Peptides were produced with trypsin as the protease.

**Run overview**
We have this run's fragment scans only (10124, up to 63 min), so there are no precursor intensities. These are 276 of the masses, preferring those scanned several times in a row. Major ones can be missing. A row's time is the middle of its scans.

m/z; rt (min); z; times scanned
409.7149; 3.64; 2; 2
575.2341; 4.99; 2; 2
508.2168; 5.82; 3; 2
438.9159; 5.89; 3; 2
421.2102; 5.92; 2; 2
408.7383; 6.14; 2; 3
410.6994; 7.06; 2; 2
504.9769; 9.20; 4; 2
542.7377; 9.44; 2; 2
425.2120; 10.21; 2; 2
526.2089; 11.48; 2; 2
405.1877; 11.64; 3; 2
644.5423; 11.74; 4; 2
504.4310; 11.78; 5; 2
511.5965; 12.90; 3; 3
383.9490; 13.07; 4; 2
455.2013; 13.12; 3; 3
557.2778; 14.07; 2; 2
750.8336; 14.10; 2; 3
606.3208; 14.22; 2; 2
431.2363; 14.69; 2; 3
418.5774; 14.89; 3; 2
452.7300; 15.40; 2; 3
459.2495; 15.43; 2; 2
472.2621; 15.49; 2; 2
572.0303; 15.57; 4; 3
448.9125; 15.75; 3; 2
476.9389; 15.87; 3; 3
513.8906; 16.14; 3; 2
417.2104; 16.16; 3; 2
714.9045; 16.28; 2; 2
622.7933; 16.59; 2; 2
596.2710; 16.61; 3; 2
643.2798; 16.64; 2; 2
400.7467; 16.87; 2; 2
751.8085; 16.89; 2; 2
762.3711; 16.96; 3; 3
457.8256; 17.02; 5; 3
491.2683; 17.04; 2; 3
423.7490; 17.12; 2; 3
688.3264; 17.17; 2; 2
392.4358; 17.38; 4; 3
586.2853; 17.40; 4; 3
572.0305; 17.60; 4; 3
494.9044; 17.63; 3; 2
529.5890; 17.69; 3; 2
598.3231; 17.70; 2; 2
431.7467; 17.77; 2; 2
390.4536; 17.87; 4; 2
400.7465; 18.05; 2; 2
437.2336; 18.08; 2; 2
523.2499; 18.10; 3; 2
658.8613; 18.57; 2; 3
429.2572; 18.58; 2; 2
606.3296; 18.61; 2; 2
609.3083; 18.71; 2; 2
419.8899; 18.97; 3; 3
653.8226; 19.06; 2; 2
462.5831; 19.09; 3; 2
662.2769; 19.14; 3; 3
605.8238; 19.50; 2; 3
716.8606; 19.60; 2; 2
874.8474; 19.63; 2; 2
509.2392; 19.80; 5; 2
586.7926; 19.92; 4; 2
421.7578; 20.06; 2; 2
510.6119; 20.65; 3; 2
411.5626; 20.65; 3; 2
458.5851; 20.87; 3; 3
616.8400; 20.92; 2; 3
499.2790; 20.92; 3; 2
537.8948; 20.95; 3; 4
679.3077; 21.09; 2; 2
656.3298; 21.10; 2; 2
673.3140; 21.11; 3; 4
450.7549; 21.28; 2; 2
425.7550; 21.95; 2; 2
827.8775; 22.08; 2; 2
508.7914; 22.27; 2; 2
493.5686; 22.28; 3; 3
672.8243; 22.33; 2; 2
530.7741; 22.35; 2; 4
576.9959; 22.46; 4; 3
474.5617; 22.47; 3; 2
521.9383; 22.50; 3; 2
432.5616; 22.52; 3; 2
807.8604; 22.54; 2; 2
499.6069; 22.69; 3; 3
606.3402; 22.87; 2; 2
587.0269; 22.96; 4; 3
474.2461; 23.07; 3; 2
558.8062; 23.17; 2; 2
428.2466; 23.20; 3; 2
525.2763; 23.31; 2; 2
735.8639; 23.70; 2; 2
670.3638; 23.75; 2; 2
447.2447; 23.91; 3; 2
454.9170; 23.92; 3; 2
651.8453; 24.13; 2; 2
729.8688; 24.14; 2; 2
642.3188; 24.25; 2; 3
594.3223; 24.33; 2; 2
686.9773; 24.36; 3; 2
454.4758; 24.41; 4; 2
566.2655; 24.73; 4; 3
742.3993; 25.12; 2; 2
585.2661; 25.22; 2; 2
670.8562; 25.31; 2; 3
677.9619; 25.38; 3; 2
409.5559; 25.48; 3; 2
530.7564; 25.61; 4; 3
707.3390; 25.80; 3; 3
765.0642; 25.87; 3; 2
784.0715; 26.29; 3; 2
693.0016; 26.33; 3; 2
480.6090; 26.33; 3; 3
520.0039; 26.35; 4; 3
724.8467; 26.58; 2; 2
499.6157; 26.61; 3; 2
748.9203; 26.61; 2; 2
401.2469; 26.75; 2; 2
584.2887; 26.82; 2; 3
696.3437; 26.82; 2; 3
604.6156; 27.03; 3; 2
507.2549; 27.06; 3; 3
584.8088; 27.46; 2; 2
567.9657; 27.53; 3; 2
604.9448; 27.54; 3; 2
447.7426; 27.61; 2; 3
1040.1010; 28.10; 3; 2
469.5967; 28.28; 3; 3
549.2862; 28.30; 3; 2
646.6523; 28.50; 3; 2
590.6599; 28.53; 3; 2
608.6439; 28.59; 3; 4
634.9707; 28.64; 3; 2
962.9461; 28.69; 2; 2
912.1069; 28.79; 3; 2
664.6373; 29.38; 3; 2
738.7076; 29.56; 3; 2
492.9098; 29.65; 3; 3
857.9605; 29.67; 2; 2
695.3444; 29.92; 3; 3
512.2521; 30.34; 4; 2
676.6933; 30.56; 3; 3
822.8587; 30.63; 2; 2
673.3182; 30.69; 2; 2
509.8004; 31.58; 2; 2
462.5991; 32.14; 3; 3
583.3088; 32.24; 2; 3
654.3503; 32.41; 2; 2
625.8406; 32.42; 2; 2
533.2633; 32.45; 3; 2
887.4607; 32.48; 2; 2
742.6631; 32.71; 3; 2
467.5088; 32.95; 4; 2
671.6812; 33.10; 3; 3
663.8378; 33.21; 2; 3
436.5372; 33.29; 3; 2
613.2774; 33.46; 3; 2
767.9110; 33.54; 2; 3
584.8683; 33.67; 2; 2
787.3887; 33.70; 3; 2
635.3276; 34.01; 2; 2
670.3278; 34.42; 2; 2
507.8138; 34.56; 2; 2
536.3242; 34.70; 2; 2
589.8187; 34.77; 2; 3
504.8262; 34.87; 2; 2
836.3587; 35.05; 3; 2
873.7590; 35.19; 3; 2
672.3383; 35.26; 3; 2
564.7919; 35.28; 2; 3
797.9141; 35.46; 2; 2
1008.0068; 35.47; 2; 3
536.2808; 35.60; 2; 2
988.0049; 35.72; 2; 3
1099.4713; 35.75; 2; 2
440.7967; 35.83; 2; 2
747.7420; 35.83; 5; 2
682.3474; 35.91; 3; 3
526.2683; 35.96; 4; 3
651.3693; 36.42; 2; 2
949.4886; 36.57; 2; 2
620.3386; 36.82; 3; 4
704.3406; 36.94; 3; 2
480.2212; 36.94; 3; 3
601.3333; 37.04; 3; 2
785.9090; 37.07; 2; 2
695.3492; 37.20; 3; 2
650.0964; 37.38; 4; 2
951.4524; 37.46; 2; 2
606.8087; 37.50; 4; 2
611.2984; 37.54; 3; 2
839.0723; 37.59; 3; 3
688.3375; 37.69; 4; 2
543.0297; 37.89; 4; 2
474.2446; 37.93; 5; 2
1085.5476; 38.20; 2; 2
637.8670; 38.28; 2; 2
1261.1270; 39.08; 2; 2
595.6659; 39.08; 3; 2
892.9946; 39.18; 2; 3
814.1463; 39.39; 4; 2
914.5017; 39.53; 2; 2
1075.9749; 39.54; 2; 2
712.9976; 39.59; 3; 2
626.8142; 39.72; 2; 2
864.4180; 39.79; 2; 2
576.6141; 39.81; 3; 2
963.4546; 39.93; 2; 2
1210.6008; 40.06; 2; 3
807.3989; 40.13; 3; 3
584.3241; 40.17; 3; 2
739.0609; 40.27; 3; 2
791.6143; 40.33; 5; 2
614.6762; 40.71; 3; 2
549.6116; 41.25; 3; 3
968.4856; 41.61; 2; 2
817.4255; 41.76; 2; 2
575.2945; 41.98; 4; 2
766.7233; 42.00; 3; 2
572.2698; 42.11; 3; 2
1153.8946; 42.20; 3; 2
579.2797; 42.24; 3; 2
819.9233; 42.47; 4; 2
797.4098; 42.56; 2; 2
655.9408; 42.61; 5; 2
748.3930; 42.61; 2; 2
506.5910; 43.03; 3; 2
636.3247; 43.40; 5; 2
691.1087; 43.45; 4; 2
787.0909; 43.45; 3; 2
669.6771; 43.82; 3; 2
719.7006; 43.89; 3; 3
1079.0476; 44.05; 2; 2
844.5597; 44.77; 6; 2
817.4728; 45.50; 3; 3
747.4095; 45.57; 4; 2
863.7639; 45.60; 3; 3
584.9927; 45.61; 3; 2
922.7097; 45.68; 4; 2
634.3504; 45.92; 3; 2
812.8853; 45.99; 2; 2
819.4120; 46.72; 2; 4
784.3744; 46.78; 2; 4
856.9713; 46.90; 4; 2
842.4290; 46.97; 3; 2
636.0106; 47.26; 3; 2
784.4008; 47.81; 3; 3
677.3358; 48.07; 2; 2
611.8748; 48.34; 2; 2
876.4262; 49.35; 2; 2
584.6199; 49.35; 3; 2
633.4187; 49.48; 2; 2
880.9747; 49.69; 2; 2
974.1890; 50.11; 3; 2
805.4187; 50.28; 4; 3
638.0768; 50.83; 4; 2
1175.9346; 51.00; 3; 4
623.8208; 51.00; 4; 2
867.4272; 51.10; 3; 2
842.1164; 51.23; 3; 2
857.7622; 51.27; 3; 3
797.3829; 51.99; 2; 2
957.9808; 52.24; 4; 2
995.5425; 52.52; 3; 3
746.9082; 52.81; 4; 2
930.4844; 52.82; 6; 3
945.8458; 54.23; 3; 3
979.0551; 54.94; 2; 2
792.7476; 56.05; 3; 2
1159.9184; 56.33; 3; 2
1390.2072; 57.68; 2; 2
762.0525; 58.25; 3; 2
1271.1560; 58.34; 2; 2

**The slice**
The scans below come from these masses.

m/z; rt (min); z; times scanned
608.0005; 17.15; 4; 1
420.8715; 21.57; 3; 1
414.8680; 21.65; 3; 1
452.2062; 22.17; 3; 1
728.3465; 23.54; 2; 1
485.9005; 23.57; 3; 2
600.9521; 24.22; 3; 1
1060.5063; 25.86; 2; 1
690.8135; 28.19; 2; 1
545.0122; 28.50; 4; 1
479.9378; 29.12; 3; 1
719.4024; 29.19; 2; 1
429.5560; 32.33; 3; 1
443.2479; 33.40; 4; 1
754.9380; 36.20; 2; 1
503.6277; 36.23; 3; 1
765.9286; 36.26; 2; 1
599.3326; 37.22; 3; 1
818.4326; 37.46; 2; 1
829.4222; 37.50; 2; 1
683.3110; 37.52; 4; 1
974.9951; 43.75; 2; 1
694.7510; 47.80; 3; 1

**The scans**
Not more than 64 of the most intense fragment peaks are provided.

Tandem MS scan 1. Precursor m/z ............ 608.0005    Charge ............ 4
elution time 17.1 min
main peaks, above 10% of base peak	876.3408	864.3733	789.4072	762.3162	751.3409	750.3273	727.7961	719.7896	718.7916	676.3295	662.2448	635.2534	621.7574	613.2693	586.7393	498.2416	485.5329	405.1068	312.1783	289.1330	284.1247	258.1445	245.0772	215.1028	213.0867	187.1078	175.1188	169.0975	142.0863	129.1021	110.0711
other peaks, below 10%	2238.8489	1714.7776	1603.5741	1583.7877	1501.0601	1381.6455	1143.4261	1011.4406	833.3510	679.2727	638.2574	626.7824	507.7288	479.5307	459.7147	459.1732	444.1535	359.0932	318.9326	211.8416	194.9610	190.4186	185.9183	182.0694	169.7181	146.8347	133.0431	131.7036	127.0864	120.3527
Interpreted peaks: a2 (187.11), y4 (498.24), y12²⁺ (727.80), b7 (876.34), y5 (613.27), y2 (312.18), y10²⁺ (621.76), y1 (175.12), H immonium (110.07), int PD (213.09), int C(cam)K (289.13), b2 (215.10), y6 (750.33), y7 (864.37), int KE (258.14), int DEC(cam) (405.11), int DE (245.08), y12³⁺ (485.53), y12-H2O²⁺ (718.79), int PDA (284.12), y8 (1011.44), C(cam) immonium (133.04), y11²⁺ (679.27), b4 (459.17), int PDAC(cam) (444.15)
Matches: {"DVDEC(cam)KEVPDAC(cam)FNHN(deam)GEHR": "99%"}

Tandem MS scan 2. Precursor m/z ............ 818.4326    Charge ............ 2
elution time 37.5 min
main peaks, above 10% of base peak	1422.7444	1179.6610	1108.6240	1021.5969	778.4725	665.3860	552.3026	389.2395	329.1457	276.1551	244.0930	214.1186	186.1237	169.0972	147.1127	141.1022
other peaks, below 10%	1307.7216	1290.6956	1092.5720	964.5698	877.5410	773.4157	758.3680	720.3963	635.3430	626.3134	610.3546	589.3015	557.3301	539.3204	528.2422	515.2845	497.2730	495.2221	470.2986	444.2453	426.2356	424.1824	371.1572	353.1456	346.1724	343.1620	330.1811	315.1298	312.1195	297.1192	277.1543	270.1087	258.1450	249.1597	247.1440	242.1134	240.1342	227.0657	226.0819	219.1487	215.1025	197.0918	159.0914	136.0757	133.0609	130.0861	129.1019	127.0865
Interpreted peaks: a2 (186.12), b2 (214.12), y4 (552.30), y10 (1108.62), int DQ (244.09), y11 (1179.66), b3 (329.15), y3 (389.24), y5 (665.39), y6 (778.47), y9 (1021.60), y13 (1422.74), y1 (147.11), y2 (276.16), y2-H2O (258.15), int DQA (315.13), Y immonium (136.08), int LY (277.15), b2-NH3 (197.09), y7 (877.54), y12-NH3 (1290.70), b3-NH3 (312.12), b5 (528.24), y8 (964.57), y1-H2O (129.10), int LY-CO (249.16), int VDQ (343.16), y12 (1307.72), y1-NH3 (130.09), int VD (215.10)
Matches: {"NVDQASGSVLLYLEK": "99%"}

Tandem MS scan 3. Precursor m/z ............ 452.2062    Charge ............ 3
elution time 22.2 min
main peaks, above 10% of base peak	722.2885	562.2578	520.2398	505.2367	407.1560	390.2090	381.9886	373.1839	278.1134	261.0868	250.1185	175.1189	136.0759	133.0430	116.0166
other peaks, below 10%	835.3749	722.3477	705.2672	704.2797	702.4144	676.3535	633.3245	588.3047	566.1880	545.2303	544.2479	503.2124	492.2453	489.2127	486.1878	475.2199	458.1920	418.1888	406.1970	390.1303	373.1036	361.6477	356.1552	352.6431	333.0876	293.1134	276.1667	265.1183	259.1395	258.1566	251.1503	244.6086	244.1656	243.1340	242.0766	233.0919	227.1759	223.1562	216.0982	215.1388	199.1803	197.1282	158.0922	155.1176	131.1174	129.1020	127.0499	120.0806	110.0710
Interpreted peaks: y5 (562.26), b3 (407.16), b2 (278.11), C(cam) immonium (133.04), y3 (390.21), y6 (722.29), a2 (250.12), b4 (520.24), y4 (505.24), y1 (175.12), Y immonium (136.08), b2-NH3 (261.09), y3-NH3 (373.18), y2 (276.17), int YE (293.11), y6-NH3 (705.27), b3-NH3 (390.13), int LL-CO (199.18), y1-NH3 (158.09), y7 (835.37), y6²⁺ (361.65), int EL (243.13), y5-H2O (544.25), int YEL (406.20), int EL-CO (215.14), y6-H2O²⁺ (352.64), y5-NH3 (545.23), y2-NH3 (259.14), int NT (216.10), b4-NH3 (503.21), y6-H2O (704.28), y7²⁺ (418.19), y4-NH3²⁺ (244.61), int C(cam)GD (333.09), y2-H2O (258.16), a4 (492.25), int LL (227.18), b5 (633.32), int YE-CO (265.12)
Matches: {"NYELLC(cam)GDNTR": "99%"}

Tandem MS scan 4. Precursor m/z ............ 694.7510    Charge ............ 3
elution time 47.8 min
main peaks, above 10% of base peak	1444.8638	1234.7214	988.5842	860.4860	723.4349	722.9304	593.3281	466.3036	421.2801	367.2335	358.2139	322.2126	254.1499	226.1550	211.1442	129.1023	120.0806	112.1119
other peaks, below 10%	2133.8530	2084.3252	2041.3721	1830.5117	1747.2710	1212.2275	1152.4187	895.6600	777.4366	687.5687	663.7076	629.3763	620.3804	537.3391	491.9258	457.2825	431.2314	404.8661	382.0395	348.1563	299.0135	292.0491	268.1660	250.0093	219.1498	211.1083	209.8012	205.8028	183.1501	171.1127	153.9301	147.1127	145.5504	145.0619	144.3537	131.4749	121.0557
Interpreted peaks: b2 (254.15), y8 (860.49), y1-H2O (129.10), b3 (367.23), a2 (226.16), y5 (593.33), y13²⁺ iso1 (723.43), F immonium (120.08), int PLF (358.21), y9 (988.58), int PL (211.14), y13²⁺ (722.93), y11 (1234.72), b4 (466.30), y13 (1444.86), a1 (112.11), y1 (147.11), int PYS (348.16), b6-H2O (620.38), int PGI (268.17), b5 (537.34), int PLFV (457.28), int VA (171.11), int PL-CO (183.15), int GIPY (431.23)
Matches: {"(+26)-LNLVATPLFVKPGIPYSVK": "85%", "something unlisted": "15%"}

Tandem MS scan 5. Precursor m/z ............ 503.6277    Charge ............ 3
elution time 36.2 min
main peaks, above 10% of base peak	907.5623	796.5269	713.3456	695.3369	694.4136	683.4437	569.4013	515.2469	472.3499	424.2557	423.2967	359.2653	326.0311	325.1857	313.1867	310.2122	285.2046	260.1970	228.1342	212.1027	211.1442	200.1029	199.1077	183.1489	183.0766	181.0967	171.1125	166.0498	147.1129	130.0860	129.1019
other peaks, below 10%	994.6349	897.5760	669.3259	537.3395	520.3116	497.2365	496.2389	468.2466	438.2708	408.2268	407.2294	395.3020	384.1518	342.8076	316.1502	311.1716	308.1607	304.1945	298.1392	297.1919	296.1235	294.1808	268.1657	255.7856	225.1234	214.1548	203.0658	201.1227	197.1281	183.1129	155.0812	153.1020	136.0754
Interpreted peaks: b2 (200.10), y5 (569.40), y6 (683.44), b2-NH3 (183.08), int PLV (310.21), y2 (260.20), int PL (211.14), int LNP (325.19), y3 (359.27), y1 (147.11), y7 (796.53), b5 (515.25), b3 (313.19), int LN (228.13), int PL-CO (183.15), y5²⁺ (285.20), y1-H2O (129.10), y1-NH3 (130.09), int PLVL (423.30), b7 (713.35), int NPLV (424.26), int PT-H2O (181.10), int PT-CO (171.11), b7-H2O (695.34), y4 (472.35), int NP (212.10), int PT (199.11), int LS-H2O (183.11), b5-H2O (497.24), int SD (203.07), int LSD (316.15), y9 (994.63), y8 (897.58), int LS (201.12), int LSD-H2O (298.14), int LNPL (438.27)
Matches: {"AQLSDPTLNPLVLK": "99%"}

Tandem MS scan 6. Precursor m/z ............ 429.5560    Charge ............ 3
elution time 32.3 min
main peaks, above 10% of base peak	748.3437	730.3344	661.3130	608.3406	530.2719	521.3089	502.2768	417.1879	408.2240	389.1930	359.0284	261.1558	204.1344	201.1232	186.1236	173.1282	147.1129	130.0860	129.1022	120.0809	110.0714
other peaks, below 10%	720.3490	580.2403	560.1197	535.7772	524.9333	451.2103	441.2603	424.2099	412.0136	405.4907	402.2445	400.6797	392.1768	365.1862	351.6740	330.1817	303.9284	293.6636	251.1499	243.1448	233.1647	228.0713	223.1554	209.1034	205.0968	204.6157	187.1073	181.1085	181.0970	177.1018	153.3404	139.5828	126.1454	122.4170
Interpreted peaks: none
Matches: no confident match

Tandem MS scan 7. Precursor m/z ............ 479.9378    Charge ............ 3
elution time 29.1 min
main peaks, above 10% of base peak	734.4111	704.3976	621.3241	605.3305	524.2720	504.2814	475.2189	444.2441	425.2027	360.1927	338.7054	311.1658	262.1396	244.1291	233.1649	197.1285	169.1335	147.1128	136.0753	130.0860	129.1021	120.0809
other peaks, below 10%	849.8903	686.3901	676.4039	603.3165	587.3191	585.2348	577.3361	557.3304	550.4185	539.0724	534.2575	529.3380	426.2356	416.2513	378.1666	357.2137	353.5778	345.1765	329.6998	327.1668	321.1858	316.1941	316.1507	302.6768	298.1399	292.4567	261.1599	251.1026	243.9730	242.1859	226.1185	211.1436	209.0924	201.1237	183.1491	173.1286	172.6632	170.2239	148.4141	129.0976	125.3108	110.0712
Interpreted peaks: y5 (621.32), y3 (425.20), int PV (197.13), int PV-CO (169.13), b6 (704.40), y5²⁺ (311.17), y1-H2O (129.10), y2 (262.14), y1 (147.11), F immonium (120.08), y2-H2O (244.13), y4 (524.27), int PVYD (475.22), b5 (605.33), b4 (504.28), int KDTV (444.24), int PVY (360.19), a2 (233.16), y1-NH3 (130.09), y6 (734.41), Y immonium (136.08), b6-H2O (686.39), y5-H2O (603.32), b5-H2O (587.32), a6 (676.40), int DTV-H2O (298.14), int LP-CO (183.15), b2 (261.16), int DTV (316.15), int LKD (357.21), int KDT-H2O (327.17), int TV (201.12), int LP (211.14), int KDT (345.18), a5 (577.34), int TV-CO (173.13), int VYD (378.17), int LK (242.19)
Matches: {"FLKDTVLPVYDK": "99%"}

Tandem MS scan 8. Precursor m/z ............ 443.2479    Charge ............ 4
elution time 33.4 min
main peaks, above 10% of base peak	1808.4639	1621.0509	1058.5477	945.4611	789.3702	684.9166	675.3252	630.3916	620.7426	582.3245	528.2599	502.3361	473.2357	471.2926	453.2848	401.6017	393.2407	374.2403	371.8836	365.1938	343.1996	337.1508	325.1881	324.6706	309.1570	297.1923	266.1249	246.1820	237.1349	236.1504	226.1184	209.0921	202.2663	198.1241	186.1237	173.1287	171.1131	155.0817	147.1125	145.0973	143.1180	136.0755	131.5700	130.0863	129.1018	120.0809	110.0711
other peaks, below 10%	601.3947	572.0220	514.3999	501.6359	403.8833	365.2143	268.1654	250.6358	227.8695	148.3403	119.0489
Interpreted peaks: y5 (471.29), F immonium (120.08), b3 (365.19), int QP (226.12), b2 (237.13), Y immonium (136.08), y1 (147.11), b6 (789.37), int PGAV (325.19), b8 (945.46), y6-NH3 (582.32), y1-H2O (129.10), int GL-CO (143.12), y4 (374.24), b5 (675.33), b4 (528.26), int PG (155.08), y5²⁺ (236.15), y2 (246.18), b9 (1058.55), y1-NH3 (130.09), int GL (171.11), int HQ (266.12), int QP-CO (198.12), b8²⁺ (473.24), H immonium (110.07)
Matches: {"VHQYFNVGLIQPGAVK": "99%"}

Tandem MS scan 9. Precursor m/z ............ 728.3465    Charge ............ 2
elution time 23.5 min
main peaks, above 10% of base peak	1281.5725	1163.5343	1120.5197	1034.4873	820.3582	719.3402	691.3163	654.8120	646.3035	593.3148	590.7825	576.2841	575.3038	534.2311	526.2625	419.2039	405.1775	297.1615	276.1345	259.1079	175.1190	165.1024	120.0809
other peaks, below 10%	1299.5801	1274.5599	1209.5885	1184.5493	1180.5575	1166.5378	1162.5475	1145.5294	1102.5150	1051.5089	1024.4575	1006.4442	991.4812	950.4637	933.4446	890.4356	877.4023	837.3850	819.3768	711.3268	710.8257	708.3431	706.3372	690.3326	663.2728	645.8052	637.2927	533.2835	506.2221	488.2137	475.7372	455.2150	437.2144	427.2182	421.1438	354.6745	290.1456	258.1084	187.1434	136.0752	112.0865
Interpreted peaks: F immonium (120.08), y1 (175.12), b2 (276.13), y8²⁺ (526.26), y9-NH3 (1163.53), b10 (1281.57), parent-H2O²⁺ (719.34), y4-H2O (575.30), b3 (405.18), b2-NH3 (259.11), y4 (593.31), y4-NH3 (576.28), y8-NH3 (1034.49), int DFR (419.20), y10²⁺ (654.81), y6-NH3 (820.36), y10-NH3²⁺ (646.30), int DFRD (534.23), y5-NH3 (691.32), y9²⁺ (590.78), y2 (290.15), int QE (258.11), y5²⁺ (354.67), y7-NH3 (933.44), R-NH3 immonium (112.09), y9 (1180.56), y5 (708.34), y9-H2O (1162.55), y6-H2O (819.38), b4 (506.22), b4-H2O (488.21), y7²⁺ (475.74), y10-H2O²⁺ (645.81), b9 (1166.54), y5-H2O (690.33), y6 (837.39), y7 (950.46), y8 (1051.51)
Matches: {"FQETLEDFRDR": "99%"}

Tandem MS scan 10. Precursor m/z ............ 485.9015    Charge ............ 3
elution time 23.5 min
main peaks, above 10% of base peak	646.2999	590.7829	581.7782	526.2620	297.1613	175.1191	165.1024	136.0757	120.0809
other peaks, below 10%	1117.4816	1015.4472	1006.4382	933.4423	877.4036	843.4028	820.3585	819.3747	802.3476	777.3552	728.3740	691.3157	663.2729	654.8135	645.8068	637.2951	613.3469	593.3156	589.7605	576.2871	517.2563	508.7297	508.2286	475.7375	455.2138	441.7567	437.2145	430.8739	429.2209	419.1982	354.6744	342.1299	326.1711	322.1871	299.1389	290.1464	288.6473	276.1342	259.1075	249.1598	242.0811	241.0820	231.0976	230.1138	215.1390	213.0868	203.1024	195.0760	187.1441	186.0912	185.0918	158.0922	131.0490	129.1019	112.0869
The same neutral mass as scan 9, in a different charge state and at about the same time. Recurring here: that scan's y1, y2, y4, y5²⁺, y7²⁺, y8²⁺, y9²⁺ and y10²⁺.
Interpreted peaks: F immonium (120.08), y4²⁺ (297.16), y9²⁺ (590.78), y10-NH3²⁺ (646.30), y1 (175.12), y8²⁺ (526.26), y9-H2O²⁺ (581.78), y7²⁺ (475.74), b2 (276.13), y6-NH3 (820.36), y5²⁺ (354.67), y10²⁺ (654.81), int TL-CO (187.14), y5-NH3 (691.32), y6²⁺ (419.20), b2-NH3 (259.11), int ET-H2O (213.09), y4-NH3 (576.29), int ET (231.10), y2 (290.15), y10-H2O²⁺ (645.81), y4 (593.32), R-NH3 immonium (112.09), y7-NH3 (933.44), int TL (215.14), y3-NH3 (429.22), int ET-CO (203.10), y1-NH3 (158.09), y8-H2O²⁺ (517.26), y4-NH3²⁺ (288.65), y6-H2O (819.37)
Matches: {"FQETLEDFRDR": "99%"}
Apparently also in the isolation window: LYYGDDDKYFR, 3+, precursor 485.56. Ions: y2 (322.19), y4 (613.35), y5 (728.37), y6 (843.40), y8 (1015.45)

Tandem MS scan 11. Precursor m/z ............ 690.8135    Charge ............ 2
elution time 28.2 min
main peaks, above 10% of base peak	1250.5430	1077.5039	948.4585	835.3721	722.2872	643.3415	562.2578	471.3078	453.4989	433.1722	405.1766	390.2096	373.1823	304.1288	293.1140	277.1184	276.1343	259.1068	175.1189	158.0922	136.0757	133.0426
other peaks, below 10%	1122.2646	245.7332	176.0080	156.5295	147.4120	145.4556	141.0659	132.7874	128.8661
Relative to scan 3, the neutral mass is about 26.02 Da heavier. The peaks in common include that scan's y1, y3, y5, y6 and y7. Shifted by that mass: scan 3's b2 to 304.13, b3 to 433.17.
Interpreted peaks: y6 (722.29), a2 (276.13), Y immonium (136.08), y7 (835.37), b2 (304.13), b3 (433.17), y8 (948.46), y9 (1077.50), y3 (390.21), y5 (562.26), y1 (175.12), C(cam) immonium (133.04), a3 (405.18), y3-NH3 (373.18), int YE (293.11), y1-NH3 (158.09), b1 (141.07)
Matches: {"(+26)-NYELLC(cam)GDNTR": "85%", "something unlisted": "15%"}

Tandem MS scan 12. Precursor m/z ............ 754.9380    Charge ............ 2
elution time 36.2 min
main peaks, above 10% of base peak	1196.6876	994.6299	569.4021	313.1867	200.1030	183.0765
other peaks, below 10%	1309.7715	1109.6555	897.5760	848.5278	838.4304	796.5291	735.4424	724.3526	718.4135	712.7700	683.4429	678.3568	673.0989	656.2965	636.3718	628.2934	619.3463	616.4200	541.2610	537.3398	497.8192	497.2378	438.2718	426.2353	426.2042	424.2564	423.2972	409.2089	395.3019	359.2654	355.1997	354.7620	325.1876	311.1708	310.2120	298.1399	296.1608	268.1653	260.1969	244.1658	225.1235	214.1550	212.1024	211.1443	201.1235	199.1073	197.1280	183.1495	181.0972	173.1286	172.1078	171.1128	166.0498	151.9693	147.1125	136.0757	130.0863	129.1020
Same neutral mass as scan 5, in a different charge state and at about the same time. The peaks in common include scan 5's y1, y2, y3, y5, y6, y7, y8 and y9.
Interpreted peaks: b2 (200.10), y9 (994.63), y5 (569.40), b2-NH3 (183.08), b3 (313.19), y11 (1196.69), int PTLN (426.24), y6 (683.44), y12 (1309.77), y2 (260.20), y10 (1109.66), int PLV (310.21), y1 (147.11), y3 (359.27), int PLVL (423.30), int PTLNPL (636.37), y8 (897.58), int NPLV (424.26), a2 (172.11), int LNP (325.19), int LS (201.12), int PL (211.14), y9²⁺ (497.82), y1-H2O (129.10), y1-NH3 (130.09), b3-NH3 (296.16), int NP (212.10), y7 (796.53), int PT (199.11), int PT-CO (171.11), int LNPL (438.27), int PT-H2O (181.10), b5-H2O (497.24), int LS-CO (173.13), int PL-CO (183.15)
Matches: {"AQLSDPTLNPLVLK": "99%"}

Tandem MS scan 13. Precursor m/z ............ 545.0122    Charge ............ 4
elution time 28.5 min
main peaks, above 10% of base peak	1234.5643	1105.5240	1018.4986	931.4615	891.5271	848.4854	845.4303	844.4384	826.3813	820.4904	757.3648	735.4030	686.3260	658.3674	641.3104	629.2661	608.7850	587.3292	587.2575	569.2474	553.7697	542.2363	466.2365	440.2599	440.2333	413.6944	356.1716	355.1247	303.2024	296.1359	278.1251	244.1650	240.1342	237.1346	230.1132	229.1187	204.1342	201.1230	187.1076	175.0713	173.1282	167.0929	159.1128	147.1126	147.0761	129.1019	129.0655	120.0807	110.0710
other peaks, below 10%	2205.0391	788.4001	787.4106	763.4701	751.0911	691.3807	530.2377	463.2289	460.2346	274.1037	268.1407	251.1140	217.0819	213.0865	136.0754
Interpreted peaks: b5 (587.26), b6 (686.33), a1 (167.09), b2 (296.14), y4 (440.26), y9 (931.46), y8 (844.44), b8-H2O (826.38), y2 (204.13), b5-H2O (569.25), y1-H2O (129.10), y6 (658.37), b7 (757.36), y11 (1105.52), y2-NH3 (187.11), int VE-CO (201.12), y9²⁺ (466.24), y3 (303.20), int SS-CO (147.08), y10 (1018.50), y5 (587.33), y1 (147.11), int VE (229.12), int AFH (356.17), int SS (175.07), y12-H2O²⁺ (608.79), b2-H2O (278.13), y12 (1234.56), F immonium (120.08), int HV (237.13), b8-H2O²⁺ (413.69), H immonium (110.07), b9-H2O²⁺ (463.23), b4 (530.24), int ES (217.08), y7 (787.41), int SGE (274.10), a2 (268.14)
Matches: {"(cam)-HTFSGVASVESSSGEAFHVGK": "55%", "H(cam)TFSGVASVESSSGEAFHVGK": "20%", "something unlisted": "25%"}
The peaks do not settle the modification site.

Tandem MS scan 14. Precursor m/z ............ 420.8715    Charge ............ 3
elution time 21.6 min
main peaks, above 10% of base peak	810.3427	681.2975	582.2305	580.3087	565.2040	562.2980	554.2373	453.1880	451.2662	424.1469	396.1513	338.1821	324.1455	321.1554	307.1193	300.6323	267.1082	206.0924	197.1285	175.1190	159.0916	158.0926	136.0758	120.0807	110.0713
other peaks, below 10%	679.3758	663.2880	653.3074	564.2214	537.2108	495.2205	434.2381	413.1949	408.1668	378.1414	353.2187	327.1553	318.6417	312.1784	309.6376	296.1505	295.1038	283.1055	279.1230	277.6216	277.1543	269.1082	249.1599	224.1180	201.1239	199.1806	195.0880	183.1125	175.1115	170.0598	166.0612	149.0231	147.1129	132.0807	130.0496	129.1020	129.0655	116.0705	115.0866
Interpreted peaks: y3 (451.27), y2 (338.18), b2 (324.15), y1 (175.12), y4 (580.31), b4 (582.23), y4-H2O (562.30), b3 (453.19), Y immonium (136.08), y2-NH3 (321.16), H immonium (110.07), b5 (681.30), int HE (267.11), int HEE (396.15), y1-NH3 (158.09), W immonium (159.09), a4 (554.24), b6 (810.34), b4-H2O (564.22), int IY-CO (249.16), int HEEV (495.22), a2 (296.15), int HEE-H2O (378.14), a5 (653.31), b5-H2O (663.29), int IY (277.15), y3-NH3 (434.24), y5 (679.38)
Matches: {"WHEEVEIYR": "99%"}

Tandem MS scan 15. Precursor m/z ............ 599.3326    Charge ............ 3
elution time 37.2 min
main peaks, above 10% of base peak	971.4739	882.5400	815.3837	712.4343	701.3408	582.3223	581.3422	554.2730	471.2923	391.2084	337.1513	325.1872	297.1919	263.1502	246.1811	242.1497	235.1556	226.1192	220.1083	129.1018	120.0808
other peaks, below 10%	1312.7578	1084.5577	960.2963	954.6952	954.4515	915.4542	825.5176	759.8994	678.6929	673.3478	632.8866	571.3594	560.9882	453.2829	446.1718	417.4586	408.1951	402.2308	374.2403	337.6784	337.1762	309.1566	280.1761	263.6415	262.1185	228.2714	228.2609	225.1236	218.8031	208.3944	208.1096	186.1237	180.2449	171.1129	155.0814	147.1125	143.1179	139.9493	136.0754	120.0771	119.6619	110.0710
Relative to scan 8, this peptide measures about 26.01 Da heavier. The peaks in common include scan 8's y1, y2, y4 and y5. Moved by the same mass: that scan's b2 to 263.15, b3 to 391.21, b4 to 554.27, b5 to 701.34, b6 to 815.38.
Interpreted peaks: y5 (471.29), b3 (391.21), b6 (815.38), b4 (554.27), F immonium (120.08), y9 (882.54), b8 (971.47), b2 (263.15), y7 (712.43), y6-NH3 (582.32), int QP (226.12), b5 (701.34), int PGAV (325.19), int IQ (242.15), a2 (235.16), y2 (246.18), y1-H2O (129.10), b6²⁺ (408.20), y4 (374.24), b9 (1084.56), y1 (147.11), y8 (825.52), a5 (673.35), H immonium (110.07), int FN (262.12), b8-NH3 (954.45), Y immonium (136.08), int PG (155.08), int GL-CO (143.12), int GL (171.11)
Matches: {"(+26)-VHQYFNVGLIQPGAVK": "90%"}

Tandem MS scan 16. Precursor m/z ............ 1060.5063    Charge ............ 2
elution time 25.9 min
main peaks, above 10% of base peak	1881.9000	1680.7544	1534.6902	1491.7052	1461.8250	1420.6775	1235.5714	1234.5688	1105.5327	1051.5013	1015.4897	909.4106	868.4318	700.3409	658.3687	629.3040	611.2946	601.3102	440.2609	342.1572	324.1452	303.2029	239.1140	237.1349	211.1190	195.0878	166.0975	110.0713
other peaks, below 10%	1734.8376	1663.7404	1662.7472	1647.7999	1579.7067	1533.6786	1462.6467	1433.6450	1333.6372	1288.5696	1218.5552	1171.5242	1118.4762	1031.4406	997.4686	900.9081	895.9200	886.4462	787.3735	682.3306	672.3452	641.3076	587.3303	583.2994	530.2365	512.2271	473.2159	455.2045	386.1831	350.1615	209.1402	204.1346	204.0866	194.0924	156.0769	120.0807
Interpreted peaks: H immonium (110.07), b2 (239.11), y4 (440.26), y15 (1491.71), b6 (629.30), b17 (1680.75), y14 (1420.68), b7 (700.34), int HV (237.13), a6 (601.31), y19 (1881.90), y11 (1105.53), a2 (211.12), parent-H2O²⁺ (1051.50), y12 iso1 (1235.57), y12 (1234.57), b10 (1015.49), b6-H2O (611.29), y6 (658.37), b16 iso1 (1534.69), y3 (303.20), b18²⁺ (909.41), b9-H2O (868.43), b10-H2O (997.47), y13 (1333.64), F immonium (120.08), b16 (1533.68), y17 (1647.80), b5-H2O (512.23), b7-H2O (682.33), y18 (1734.84), b9 (886.45), b4-H2O (455.20), y5 (587.33), int HV-CO (209.14), b15 (1462.65), b4 (473.22), b5 (530.24), b8 (787.37), b17-H2O iso1 (1663.74), y2 (204.13), b3 (386.18), a7 (672.35), b17-H2O (1662.75)
Matches: {"HTFSGVASVESSSGEAFHVGK": "99%"}

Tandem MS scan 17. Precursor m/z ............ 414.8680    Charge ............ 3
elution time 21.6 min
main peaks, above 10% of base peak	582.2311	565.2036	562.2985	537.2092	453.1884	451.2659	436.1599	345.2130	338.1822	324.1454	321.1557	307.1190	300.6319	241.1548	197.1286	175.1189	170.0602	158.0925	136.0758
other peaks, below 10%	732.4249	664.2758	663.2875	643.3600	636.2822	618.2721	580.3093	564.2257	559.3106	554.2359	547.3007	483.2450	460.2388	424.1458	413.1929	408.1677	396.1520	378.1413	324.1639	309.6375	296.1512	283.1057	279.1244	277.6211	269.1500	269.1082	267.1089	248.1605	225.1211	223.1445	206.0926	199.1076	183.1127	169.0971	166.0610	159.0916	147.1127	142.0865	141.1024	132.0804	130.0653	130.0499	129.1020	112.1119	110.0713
Relative to scan 14, this peptide measures about 18.01 Da lighter. Shared peaks include scan 14's b2, b3, b4, y1, y2 and y3. Shifted by that mass: scan 14's y4 to 562.30.
Interpreted peaks: y4 (562.30), Y immonium (136.08), y1 (175.12), y2 (338.18), b2 (324.15), b3 (453.19), y2-NH3 (321.16), y3 (451.27), int E(-h2o)I-CO (197.13), b4 (582.23), y1-NH3 (158.09), H immonium (110.07), int HEE-H2O (378.14), int HE (267.11), int HEE (396.15), W immonium (159.09), a4 (554.24), b5-H2O (663.29), y5-H2O (643.36), a2 (296.15), int E(-h2o)I (225.12), b4-H2O (564.23)
Matches: {"WHEEVE(-h2o)IYR": "90%"}

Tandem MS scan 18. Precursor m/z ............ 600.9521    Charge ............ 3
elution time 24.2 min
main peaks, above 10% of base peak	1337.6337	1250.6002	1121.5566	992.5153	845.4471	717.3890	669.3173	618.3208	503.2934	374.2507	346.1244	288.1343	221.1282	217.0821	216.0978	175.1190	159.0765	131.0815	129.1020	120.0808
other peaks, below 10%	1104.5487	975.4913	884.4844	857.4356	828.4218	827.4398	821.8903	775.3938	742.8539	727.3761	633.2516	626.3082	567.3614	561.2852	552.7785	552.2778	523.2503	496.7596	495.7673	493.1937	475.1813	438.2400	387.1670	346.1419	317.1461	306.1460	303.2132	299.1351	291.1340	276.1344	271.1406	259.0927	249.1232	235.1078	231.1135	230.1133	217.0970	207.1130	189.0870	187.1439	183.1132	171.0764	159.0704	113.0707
Interpreted peaks: a2 (131.08), F immonium (120.08), b2 (159.08), y5 (618.32), y8 (992.52), y6 (717.39), y7 (845.45), y1 (175.12), y4 (503.29), y9 (1121.56), int SE (217.08), y10 (1250.60), y11 (1337.63), y11²⁺ (669.32), y3 (374.25), int SEE (346.12), int TF-CO (221.13), b3 (216.10), int GTF-H2O (288.13), int FQ (276.13), int SE-CO (189.09), y7-NH3 (828.42), int FS (235.11), int FS-CO (207.11), int FSEE (493.19), int AGT (230.11), b4 (317.15), y2 (303.21), b4-H2O (299.14), y12²⁺ (742.85), int TF-H2O (231.11), int EE (259.09), int TF (249.12), int FS-H2O (217.10), y14²⁺ (821.89), y8²⁺ (496.76), y8-NH3 (975.49), int GTF (306.15), y7-H2O (827.44), y9²⁺ (561.29), y9-H2O²⁺ (552.28)
Matches: {"SAGTFSEEFQVDEAKR": "99%"}

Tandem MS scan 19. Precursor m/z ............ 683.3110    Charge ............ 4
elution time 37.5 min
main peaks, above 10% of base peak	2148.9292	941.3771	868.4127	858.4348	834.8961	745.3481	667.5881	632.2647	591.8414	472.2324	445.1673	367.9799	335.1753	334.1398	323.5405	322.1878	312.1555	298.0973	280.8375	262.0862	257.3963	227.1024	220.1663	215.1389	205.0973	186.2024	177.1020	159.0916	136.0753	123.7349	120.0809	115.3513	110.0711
Interpreted peaks: F immonium (120.08), y7 (858.43), Y immonium (136.08), y6 (745.35), y5 (632.26), H immonium (110.07), int GF-CO (177.10), y3 (335.18), y4 (472.23), int C(cam)H (298.10), int GF (205.10), int TC(cam) (262.09), int EGF (334.14), int SENN (445.17)
Matches: {"LSYTC(cam)EEGFEISENNVIIC(cam)HMGK": "60%", "something unlisted": "40%"}

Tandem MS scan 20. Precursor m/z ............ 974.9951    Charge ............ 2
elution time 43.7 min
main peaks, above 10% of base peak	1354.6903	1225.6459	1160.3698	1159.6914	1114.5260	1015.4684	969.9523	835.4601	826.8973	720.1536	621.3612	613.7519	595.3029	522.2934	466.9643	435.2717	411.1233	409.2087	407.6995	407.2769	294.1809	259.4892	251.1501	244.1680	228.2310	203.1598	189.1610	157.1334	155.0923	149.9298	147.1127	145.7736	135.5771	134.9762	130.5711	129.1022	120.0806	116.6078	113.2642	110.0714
Interpreted peaks: y2 (294.18), H immonium (110.07), y3 (409.21), y1 (147.11), F immonium (120.08), b4 (435.27), b5 (595.30), b10 (1114.53), b9 (1015.47), y4 (522.29), a2 (157.13), y5 (621.36), y12 (1354.69), y1-H2O (129.10), y11 (1225.65), a4 (407.28), y7 (835.46), int LH (251.15)
Matches: {"ALLHC(cam)EGSFVVDVIDFK": "99%"}

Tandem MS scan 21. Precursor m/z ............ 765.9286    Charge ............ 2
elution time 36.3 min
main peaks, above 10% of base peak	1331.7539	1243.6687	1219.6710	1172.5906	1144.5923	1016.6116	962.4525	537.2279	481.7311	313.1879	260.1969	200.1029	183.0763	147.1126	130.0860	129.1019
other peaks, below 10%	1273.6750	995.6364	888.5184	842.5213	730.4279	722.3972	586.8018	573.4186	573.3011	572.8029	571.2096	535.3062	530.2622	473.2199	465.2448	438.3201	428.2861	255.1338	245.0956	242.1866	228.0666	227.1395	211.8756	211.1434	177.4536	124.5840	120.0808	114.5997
Compared with scan 12, this peptide measures about 21.98 Da heavier. Shared peaks include that scan's b2, b3, y1 and y2. Moved by the same mass: scan 12's y12 to 1331.75.
Interpreted peaks: b2 (200.10), b9 (962.45), b5 (537.23), b2-NH3 (183.08), b11 (1172.59), y1 (147.11), y2 (260.20), y1-H2O (129.10), y12 (1331.75), y1-NH3 (130.09), a11 (1144.59), b3 (313.19), y2-H2O (242.19), int PL (211.14)
Matches: {"AQLSDPTLNPLVLK and a sodium ion in place of a proton (+21.982 Da), position not fixed by the fragments": "90%"}

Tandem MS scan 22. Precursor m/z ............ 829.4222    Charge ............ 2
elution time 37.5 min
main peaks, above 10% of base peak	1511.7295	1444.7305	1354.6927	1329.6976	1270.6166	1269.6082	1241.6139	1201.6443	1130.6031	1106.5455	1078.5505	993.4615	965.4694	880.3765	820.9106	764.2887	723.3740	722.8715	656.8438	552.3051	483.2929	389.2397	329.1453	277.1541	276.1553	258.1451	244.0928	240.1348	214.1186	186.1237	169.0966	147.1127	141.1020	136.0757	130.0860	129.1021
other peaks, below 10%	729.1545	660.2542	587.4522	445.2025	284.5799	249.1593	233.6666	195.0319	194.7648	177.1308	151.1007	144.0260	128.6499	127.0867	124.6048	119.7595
Interpreted peaks: none
Matches: unidentified

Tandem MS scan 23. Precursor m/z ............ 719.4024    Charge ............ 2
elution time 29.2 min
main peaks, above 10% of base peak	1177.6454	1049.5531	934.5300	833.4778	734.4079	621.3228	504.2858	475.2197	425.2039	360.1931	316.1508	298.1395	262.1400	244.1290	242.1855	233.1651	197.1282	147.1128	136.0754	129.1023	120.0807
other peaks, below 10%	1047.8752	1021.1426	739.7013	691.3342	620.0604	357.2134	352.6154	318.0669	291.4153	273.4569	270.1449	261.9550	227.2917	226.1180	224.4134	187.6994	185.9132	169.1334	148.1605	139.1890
The same neutral mass as scan 7, in a different charge state and at about the same time. Recurring here: scan 7's b4, y1, y2, y3, y5 and y6.
Interpreted peaks: y1-H2O (129.10), y5 (621.32), F immonium (120.08), a2 (233.17), y3 (425.20), Y immonium (136.08), y9 (1049.55), int PV (197.13), y1 (147.11), y2 (262.14), y6 (734.41), int PVYD (475.22), y8 (934.53), int DTV-H2O (298.14), int DTV (316.15), y10 (1177.65), y2-H2O (244.13), y7 (833.48), int PVY (360.19), b4 (504.29), int LK (242.19), int LKD (357.21), int PV-CO (169.13)
Matches: {"FLKDTVLPVYDK": "99%"}

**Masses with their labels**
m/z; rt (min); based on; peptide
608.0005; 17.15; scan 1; DVDEC(cam)KEVPDAC(cam)FNHN(deam)GEHR
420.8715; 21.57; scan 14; WHEEVEIYR
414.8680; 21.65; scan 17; WHEEVE(-h2o)IYR
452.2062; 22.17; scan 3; NYELLC(cam)GDNTR
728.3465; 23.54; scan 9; FQETLEDFRDR
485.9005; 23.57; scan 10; FQETLEDFRDR
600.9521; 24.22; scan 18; SAGTFSEEFQVDEAKR
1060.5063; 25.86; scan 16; HTFSGVASVESSSGEAFHVGK
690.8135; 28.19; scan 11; (+26)-NYELLC(cam)GDNTR
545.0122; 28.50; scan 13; (cam)-HTFSGVASVESSSGEAFHVGK (uncertain)
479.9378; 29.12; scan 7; FLKDTVLPVYDK
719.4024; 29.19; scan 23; FLKDTVLPVYDK
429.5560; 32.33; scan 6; no label
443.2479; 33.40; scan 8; VHQYFNVGLIQPGAVK
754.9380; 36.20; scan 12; AQLSDPTLNPLVLK
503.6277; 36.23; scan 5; AQLSDPTLNPLVLK
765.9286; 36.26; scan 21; AQLSDPTLNPLVLK plus a sodium ion in place of a proton (+21.982 Da), site not determined
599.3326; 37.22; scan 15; (+26)-VHQYFNVGLIQPGAVK
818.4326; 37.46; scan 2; NVDQASGSVLLYLEK
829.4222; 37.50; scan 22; no label
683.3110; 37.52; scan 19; LSYTC(cam)EEGFEISENNVIIC(cam)HMGK (uncertain)
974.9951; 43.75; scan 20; ALLHC(cam)EGSFVVDVIDFK
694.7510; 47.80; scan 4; (+26)-LNLVATPLFVKPGIPYSVK